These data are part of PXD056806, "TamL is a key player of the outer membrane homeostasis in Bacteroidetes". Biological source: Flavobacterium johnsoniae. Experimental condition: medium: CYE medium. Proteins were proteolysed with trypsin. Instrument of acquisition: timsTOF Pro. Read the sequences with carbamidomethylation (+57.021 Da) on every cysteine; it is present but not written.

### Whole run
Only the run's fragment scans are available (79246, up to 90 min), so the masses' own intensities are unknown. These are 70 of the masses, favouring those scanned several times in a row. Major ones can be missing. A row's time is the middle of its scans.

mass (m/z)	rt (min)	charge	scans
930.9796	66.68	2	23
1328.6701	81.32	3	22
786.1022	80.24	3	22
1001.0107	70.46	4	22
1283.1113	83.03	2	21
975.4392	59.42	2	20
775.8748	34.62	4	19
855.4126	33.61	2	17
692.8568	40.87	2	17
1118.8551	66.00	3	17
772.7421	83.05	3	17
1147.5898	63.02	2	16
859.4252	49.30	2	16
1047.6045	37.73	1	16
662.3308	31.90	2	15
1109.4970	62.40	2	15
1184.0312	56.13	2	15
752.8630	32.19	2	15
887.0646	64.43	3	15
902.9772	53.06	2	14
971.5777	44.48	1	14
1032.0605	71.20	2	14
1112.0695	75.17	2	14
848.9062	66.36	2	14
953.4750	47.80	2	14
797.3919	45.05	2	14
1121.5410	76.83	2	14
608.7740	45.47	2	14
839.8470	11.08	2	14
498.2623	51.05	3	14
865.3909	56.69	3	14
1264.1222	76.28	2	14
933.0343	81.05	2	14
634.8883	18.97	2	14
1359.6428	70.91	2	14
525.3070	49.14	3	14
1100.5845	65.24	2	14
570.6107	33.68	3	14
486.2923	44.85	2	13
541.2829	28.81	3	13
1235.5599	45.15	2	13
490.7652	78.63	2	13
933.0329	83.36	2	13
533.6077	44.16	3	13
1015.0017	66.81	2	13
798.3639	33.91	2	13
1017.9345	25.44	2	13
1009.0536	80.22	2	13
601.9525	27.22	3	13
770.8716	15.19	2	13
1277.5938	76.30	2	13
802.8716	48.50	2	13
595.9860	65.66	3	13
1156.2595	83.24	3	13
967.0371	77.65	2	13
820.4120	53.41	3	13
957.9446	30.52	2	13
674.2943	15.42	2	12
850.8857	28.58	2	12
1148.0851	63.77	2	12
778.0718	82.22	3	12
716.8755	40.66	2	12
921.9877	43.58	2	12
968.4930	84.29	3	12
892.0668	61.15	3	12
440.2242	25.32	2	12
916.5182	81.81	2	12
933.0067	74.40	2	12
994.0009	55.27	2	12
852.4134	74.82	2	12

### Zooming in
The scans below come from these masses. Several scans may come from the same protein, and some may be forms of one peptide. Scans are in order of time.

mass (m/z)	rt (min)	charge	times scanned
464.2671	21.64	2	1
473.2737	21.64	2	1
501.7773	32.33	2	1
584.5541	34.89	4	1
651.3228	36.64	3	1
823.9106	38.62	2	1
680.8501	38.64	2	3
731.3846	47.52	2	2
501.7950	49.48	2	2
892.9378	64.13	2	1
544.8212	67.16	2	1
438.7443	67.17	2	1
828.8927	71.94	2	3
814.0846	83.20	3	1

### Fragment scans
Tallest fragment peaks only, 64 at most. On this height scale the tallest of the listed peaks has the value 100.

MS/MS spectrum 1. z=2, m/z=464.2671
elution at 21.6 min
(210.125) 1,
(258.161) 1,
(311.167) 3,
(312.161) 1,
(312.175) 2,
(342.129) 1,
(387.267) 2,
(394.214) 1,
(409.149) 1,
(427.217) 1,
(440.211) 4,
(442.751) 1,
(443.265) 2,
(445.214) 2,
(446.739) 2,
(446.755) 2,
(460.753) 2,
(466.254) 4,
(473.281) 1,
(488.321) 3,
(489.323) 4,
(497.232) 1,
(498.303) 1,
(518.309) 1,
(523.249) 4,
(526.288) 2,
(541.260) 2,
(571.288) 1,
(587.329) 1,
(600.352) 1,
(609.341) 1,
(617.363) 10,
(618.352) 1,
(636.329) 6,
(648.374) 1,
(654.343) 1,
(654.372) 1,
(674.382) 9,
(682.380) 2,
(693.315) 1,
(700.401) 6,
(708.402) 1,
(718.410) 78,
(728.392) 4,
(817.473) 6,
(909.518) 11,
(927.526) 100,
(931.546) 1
First choice: unknown

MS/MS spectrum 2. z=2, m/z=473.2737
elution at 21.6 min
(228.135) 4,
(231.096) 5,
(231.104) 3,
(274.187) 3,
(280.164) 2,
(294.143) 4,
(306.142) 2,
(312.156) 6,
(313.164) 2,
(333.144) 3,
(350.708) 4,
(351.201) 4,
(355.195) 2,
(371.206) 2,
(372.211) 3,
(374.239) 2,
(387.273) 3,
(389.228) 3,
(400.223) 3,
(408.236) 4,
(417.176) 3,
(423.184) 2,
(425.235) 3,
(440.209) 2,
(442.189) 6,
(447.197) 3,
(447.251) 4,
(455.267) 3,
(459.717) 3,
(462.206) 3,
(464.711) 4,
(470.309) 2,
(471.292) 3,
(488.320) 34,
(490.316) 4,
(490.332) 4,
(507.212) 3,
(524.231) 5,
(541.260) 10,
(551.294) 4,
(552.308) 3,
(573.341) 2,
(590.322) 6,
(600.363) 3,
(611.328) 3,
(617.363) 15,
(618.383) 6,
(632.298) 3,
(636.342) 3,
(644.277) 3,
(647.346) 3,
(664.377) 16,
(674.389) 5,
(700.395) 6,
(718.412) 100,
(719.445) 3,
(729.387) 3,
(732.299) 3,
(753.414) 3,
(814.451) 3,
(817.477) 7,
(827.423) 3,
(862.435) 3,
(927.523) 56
First choice: QVTETIVR
Estimated confidence: firm, 99%
Ion assignments:
b2 228.135
int(TE) 231.096
y2 274.187
b3-NH3 312.156
y6-H2O²⁺ 350.708
y3 387.273
y4-H2O 470.309
y4-NH3 471.292
y4 488.320
b5-H2O 541.260
y5 617.363
y6-H2O 700.395
y6 718.412
b7-H2O 753.414
y7 817.477

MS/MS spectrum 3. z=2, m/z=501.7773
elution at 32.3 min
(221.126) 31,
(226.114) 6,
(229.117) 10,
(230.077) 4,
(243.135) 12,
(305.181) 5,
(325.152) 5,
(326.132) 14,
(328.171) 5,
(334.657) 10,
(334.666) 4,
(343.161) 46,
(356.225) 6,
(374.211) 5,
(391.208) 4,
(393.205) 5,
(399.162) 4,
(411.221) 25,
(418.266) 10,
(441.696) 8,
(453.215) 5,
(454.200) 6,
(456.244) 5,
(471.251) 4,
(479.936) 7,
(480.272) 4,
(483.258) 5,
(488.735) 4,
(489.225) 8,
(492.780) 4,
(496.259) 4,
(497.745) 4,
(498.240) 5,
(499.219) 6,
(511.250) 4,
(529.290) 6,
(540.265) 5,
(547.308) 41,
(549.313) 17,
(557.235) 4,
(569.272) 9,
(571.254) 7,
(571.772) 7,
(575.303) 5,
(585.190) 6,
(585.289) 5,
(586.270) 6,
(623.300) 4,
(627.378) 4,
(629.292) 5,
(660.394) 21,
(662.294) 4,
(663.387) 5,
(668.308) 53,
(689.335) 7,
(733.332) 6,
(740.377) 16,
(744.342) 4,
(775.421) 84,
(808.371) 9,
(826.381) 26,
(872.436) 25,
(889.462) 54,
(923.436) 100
First choice: LNDIEITGK
Estimated confidence: firm, 99%
Ion assignments:
y3 305.181
b3-H2O 325.152
b3-NH3 326.132
b3 343.161
y4 418.266
b4 456.244
y5-H2O 529.290
y5 547.308
b5 585.289
y6 660.394
y7 775.421
y8-NH3 872.436
y8 889.462
Likely co-fragmented peptide: YVTFAPSAPGHDSR (3+), giving y5 571.254, y6 668.308, y8 826.381, y9 923.436

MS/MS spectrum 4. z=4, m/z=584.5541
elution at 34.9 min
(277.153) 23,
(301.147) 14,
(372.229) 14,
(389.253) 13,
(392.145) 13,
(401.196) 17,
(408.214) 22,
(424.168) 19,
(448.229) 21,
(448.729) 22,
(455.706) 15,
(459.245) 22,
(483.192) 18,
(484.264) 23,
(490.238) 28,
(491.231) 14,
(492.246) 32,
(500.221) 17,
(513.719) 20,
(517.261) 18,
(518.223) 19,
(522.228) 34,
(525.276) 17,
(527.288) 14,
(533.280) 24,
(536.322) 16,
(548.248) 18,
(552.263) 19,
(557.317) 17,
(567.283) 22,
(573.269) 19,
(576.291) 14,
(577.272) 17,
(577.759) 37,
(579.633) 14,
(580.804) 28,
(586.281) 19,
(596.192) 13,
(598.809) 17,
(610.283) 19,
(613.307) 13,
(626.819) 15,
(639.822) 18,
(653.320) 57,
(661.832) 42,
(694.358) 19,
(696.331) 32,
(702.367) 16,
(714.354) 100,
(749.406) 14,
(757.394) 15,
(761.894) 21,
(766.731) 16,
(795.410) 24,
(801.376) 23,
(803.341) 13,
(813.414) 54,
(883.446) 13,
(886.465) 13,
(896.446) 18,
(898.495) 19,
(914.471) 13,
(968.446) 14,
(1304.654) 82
First choice: INRNDTVTVQEVATGKTETMK
Estimated confidence: good, 90%
Ion assignments:
y8²⁺ 448.229
b8-H2O²⁺ 448.729
y4-H2O 490.238
int(NRND) 500.221
y10²⁺ 533.280
b5 613.307
b11-H2O²⁺ 626.819
y12-NH3²⁺ 653.320
y12²⁺ 661.832
b6-H2O 696.331
y13-H2O²⁺ 702.367
b6 714.354
y14²⁺ 761.894
b7-H2O 795.410
b7 813.414
b8-H2O 896.446
b8 914.471
y12-H2O 1304.654

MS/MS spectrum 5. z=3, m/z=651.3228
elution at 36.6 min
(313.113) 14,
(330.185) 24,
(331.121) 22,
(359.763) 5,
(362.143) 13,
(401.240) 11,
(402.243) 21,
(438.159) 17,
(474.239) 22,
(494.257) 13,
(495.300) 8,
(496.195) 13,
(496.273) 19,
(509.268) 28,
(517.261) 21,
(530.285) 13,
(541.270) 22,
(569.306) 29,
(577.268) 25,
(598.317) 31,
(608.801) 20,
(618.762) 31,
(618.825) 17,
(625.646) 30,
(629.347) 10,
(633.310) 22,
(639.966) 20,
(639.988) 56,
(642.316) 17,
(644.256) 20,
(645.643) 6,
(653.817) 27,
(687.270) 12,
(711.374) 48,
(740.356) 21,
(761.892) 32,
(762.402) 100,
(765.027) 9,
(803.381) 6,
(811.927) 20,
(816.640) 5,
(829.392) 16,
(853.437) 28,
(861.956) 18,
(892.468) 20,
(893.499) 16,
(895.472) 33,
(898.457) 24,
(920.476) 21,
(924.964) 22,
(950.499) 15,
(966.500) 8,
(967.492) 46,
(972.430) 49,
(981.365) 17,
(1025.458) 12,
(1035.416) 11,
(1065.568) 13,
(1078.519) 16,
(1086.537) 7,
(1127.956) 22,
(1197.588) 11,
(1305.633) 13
First choice: NDTVTVQEVATGKTETMK
Estimated confidence: good, 90%
Ion assignments:
b3-H2O 313.113
int(ETM) 362.143
int(TVTV) 401.240
y13²⁺ 711.374
b7-H2O 740.356
y14²⁺ 761.892
y16-NH3²⁺ 853.437
y16²⁺ 861.956
y9 966.500
y10 1065.568
b12-H2O 1197.588
y12-NH3 1305.633

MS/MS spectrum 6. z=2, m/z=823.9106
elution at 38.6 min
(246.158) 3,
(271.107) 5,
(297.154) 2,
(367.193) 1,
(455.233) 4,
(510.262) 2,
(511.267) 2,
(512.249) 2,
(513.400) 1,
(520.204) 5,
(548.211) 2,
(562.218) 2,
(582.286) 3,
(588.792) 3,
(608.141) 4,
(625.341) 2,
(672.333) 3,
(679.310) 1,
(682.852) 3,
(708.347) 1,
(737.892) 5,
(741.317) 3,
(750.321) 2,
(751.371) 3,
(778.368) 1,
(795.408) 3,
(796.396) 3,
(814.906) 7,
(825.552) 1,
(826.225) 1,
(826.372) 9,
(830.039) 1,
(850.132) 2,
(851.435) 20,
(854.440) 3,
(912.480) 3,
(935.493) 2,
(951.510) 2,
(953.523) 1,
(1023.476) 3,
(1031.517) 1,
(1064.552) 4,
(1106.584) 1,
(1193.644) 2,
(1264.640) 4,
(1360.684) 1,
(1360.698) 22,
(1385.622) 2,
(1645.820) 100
First choice: GDLPAQ[Deamidated]NVPEIHEAR
Estimated confidence: good, 85%
Ion assignments:
y2 246.158
y4 512.249
y10-NH3²⁺ 588.792
y5 625.341
y12-H2O²⁺ 672.333
b7-H2O 679.310
y13²⁺ 737.892
b8-H2O 778.368
y14²⁺ 795.408
b8 796.396
prec-H2O²⁺ 814.906
y7 851.435
y9 1064.552
y11 1264.640

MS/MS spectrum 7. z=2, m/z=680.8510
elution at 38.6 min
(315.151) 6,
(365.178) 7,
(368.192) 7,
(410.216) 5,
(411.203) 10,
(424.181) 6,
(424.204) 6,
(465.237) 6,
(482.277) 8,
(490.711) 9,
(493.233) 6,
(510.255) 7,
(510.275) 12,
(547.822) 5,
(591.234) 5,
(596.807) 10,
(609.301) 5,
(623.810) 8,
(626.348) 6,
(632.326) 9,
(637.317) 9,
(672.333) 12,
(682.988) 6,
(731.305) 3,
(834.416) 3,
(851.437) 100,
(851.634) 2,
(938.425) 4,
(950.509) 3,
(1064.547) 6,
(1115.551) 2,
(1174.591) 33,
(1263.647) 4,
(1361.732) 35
Against scan 6, this peptide measures about 286.12 Da lighter. The peaks in common include that scan's y7 and y9. Moved by the same mass: that scan's b8 to 510.275 (b5 here).
First choice: PAQNVPEIHEAR
Estimated confidence: firm, 99%
Ion assignments:
b4 411.203
a5 482.277
b5 510.275
y10²⁺ 596.807
y11-NH3²⁺ 623.810
y11²⁺ 632.326
prec-NH3²⁺ 672.333
y7-NH3 834.416
y7 851.437
y8 950.509
y9 1064.547
b10 1115.551
y10-H2O 1174.591
y11 1263.647

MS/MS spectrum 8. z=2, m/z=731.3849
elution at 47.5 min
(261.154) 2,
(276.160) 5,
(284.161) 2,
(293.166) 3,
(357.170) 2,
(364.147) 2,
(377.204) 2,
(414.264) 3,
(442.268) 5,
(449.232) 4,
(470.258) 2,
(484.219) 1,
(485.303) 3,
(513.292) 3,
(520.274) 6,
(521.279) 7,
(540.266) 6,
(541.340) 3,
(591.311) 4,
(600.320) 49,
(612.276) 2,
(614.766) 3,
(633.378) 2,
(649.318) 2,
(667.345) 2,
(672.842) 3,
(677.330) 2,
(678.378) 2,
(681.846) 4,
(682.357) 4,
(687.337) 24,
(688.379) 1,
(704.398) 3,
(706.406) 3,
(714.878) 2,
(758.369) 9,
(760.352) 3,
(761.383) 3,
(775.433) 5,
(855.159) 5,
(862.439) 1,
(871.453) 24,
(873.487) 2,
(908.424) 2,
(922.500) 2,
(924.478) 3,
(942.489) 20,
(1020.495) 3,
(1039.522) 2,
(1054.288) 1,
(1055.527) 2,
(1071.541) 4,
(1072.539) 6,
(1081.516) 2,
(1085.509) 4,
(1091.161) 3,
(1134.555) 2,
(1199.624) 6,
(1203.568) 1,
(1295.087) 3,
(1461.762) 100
First choice: VYKEALAFYTEK
Estimated confidence: firm, 99%
Ion assignments:
y2 276.160
y3 377.204
int(KEAL) 442.268
b4 520.274
y4 540.266
b5 591.311
y10²⁺ 600.320
b11-H2O²⁺ 649.318
y11-H2O²⁺ 672.842
y11²⁺ 681.846
y5 687.337
b6 704.398
y6 758.369
b7 775.433
y7 871.453
b8 922.500
y8-H2O 924.478
y8 942.489
y9 1071.541
y9 M+1 1072.539
y10 1199.624
prec 1461.762

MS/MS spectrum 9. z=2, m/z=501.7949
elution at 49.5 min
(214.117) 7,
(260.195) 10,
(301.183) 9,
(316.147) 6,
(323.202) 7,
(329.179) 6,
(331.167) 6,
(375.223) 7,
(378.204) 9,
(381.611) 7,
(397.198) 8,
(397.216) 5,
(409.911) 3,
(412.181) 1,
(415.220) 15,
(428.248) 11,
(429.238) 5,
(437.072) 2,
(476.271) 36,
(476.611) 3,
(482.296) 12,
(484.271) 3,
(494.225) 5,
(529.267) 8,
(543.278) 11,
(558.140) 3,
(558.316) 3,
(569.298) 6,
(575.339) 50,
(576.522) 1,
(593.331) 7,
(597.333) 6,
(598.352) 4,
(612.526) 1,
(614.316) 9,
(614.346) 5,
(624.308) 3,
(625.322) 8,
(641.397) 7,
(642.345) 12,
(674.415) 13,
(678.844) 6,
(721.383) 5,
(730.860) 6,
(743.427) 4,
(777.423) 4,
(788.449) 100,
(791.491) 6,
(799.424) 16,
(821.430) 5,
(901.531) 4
First choice: TLNVVTDLK
Estimated confidence: firm, 99%
Ion assignments:
int(NV) 214.117
y2 260.195
a3 301.183
int(VTD) 316.147
b3 329.179
y3 375.223
int(VVTD) 415.220
b4 428.248
y4 476.271
y5-NH3 558.316
y5 575.339
y6 674.415
y7 788.449
y8 901.531

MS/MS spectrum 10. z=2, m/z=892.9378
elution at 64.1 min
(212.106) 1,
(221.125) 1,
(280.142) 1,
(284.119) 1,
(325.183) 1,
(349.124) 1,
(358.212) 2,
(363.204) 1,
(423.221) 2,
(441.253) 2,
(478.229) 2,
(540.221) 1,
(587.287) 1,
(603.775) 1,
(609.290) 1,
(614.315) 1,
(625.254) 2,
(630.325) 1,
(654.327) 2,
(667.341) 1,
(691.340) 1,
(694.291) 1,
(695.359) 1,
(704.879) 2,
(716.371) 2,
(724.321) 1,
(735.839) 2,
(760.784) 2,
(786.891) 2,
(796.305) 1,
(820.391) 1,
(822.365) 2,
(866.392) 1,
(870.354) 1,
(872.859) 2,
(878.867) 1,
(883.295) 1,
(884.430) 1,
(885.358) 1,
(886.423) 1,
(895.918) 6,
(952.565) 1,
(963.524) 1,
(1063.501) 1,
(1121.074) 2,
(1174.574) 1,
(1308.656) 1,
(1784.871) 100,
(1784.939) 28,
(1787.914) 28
First choice: KAYDSEGAQLIADFEK
Estimated confidence: good, 90%
Ion assignments:
b3 363.204
y3 423.221
b4 478.229
y5 609.290
y12²⁺ 654.327
b6 694.291
y15-NH3²⁺ 820.391
b8 822.365
prec-NH3²⁺ 884.430
y8 963.524
b10 1063.501
prec 1784.871

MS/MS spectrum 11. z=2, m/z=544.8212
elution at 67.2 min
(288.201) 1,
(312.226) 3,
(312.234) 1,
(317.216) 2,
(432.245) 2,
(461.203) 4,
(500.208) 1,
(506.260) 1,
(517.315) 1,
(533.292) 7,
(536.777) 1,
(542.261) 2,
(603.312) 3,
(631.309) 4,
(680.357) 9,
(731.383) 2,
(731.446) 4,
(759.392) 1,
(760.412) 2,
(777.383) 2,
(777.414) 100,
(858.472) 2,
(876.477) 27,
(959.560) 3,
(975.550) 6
First choice: IVVPFTDGIK
Estimated confidence: firm, 99%
Ion assignments:
b3 312.226
y3 317.216
y4 432.245
int(PFTD) 461.203
y5 533.292
int(PFTDGI) 631.309
y6 680.357
y7-H2O 759.392
y7 777.414
y8-H2O 858.472
y8 876.477
y9 975.550

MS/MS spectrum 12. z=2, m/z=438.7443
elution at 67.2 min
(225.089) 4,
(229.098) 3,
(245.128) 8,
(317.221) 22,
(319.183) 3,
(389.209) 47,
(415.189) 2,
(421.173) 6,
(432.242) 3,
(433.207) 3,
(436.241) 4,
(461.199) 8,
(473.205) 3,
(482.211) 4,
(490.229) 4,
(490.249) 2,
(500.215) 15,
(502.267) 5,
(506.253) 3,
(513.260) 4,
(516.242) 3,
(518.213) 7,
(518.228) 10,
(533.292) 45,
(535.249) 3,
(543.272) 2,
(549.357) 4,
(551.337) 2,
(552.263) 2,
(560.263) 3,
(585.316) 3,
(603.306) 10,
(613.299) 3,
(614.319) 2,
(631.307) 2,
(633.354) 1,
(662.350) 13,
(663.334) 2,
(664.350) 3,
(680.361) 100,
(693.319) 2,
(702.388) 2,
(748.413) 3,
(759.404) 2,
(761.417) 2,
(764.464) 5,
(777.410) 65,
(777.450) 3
Relative to scan 11, the neutral mass is about 212.15 Da lighter. The peaks in common include scan 11's y3, y4, y5, y6 and y7.
First choice: VPFTDGIK
Estimated confidence: firm, 99%
Ion assignments:
int(PF) 245.128
y3 317.221
y7²⁺ 389.209
int(FTDG) 421.173
y4 432.242
int(PFTD) 461.199
y5 533.292
b5 560.263
int(PFTDGI) 631.307
y6-H2O 662.350
y6-NH3 663.334
y6 680.361
y7-H2O 759.404
y7 777.410

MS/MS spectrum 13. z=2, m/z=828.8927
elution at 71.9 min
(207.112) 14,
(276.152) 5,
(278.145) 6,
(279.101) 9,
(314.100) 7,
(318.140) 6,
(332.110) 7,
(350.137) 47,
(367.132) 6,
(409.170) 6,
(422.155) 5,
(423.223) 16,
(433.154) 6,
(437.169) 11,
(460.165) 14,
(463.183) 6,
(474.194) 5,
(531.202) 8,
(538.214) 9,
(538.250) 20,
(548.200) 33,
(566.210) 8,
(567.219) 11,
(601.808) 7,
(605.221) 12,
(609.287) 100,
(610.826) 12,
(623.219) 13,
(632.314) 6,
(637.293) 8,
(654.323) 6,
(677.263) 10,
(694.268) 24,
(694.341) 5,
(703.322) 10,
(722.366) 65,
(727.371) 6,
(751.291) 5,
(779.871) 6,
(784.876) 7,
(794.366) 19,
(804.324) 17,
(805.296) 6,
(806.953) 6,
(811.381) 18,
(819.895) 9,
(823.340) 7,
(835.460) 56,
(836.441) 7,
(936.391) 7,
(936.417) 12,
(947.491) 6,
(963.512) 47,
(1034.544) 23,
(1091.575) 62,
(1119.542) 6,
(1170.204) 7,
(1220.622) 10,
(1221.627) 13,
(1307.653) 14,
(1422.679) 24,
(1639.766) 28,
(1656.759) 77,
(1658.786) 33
Compared with scan 10, the neutral mass is about 128.09 Da lighter. Shared peaks include that scan's y3, y5, y8 and y12²⁺. Moved by the same mass: scan 10's b4 to 350.137 (b3 here), b6 to 566.210 (b5 here), b8 to 694.268 (b7 here).
First choice: AYDSEGAQLIADFEK
Estimated confidence: firm, 99%
Ion assignments:
a2 207.112
y2 276.152
int(DSE-H2O) 314.100
int(DSE) 332.110
b3 350.137
a4 409.170
y3 423.223
b4 437.169
int(ADFE) 463.183
a5 538.214
y4 538.250
b5-H2O 548.200
b5 566.210
y11-H2O²⁺ 601.808
b6-H2O 605.221
y5 609.287
b6 623.219
y12²⁺ 654.323
b7 694.268
y13-NH3²⁺ 703.322
y6 722.366
b8-H2O 804.324
b8-NH3 805.296
prec-H2O²⁺ 819.895
y7 835.460
y8 963.512
y9 1034.544
y10 1091.575
b11 1119.542
y11 1220.622
y11 M+1 1221.627
y12 1307.653
y13 1422.679

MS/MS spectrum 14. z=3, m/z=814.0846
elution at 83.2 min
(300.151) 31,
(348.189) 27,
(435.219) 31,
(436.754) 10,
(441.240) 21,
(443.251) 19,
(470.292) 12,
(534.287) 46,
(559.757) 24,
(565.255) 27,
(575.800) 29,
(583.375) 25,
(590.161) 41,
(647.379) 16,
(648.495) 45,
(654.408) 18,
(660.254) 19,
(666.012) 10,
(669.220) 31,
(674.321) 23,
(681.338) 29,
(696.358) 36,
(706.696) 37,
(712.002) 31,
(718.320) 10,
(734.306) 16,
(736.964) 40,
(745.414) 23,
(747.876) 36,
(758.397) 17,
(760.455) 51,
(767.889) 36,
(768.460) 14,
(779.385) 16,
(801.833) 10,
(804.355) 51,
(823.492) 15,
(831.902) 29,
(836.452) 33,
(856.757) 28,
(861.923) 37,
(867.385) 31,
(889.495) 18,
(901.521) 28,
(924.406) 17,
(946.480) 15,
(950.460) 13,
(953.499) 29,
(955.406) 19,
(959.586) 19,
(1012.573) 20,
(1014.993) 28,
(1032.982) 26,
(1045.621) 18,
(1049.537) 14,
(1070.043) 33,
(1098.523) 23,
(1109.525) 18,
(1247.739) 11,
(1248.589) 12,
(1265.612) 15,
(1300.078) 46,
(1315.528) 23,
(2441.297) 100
First choice: LKLDIANMLYDTCELIVSNSK
Estimated confidence: firm, 99%
Ion assignments:
y3 348.189
y4 435.219
b4 470.292
y5 534.287
y10²⁺ 575.800
b5 583.375
y6 647.379
b6 654.408
b12²⁺ 696.358
y7 760.455
b7 768.460
b14-H2O²⁺ 831.902
y8 889.495
b9 1012.573
y9 1049.537
y11-NH3 1248.589
y11 1265.612

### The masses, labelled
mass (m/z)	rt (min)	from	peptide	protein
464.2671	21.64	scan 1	unlabelled	-
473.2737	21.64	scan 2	QVTETIVR	secA
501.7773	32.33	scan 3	LNDIEITGK	secA
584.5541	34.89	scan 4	INRNDTVTVQEVATGKTETMK	secA
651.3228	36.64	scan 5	NDTVTVQEVATGKTETMK	secA
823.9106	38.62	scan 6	GDLPAQ[Deamidated]NVPEIHEAR	secA
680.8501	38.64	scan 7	PAQNVPEIHEAR	secA
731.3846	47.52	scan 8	VYKEALAFYTEK	secA
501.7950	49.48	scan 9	TLNVVTDLK	secA
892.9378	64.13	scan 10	KAYDSEGAQLIADFEK	secA
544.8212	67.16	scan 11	IVVPFTDGIK	secA
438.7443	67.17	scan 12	VPFTDGIK	secA
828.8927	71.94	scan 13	AYDSEGAQLIADFEK	secA
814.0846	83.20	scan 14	LKLDIANMLYDTCELIVSNSK	secA

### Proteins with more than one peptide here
- Scans 2, 3, 4, 5, 6, 7, 8, 9, 10, 11, 12, 13 and 14: 13 peptides of Protein translocase subunit SecA (secA, A5F9W6). These scans cover residues 823-843, 873-893, 919-953, 1018-1032, 1065-1072 and 1077-1097 of its 1114 residues.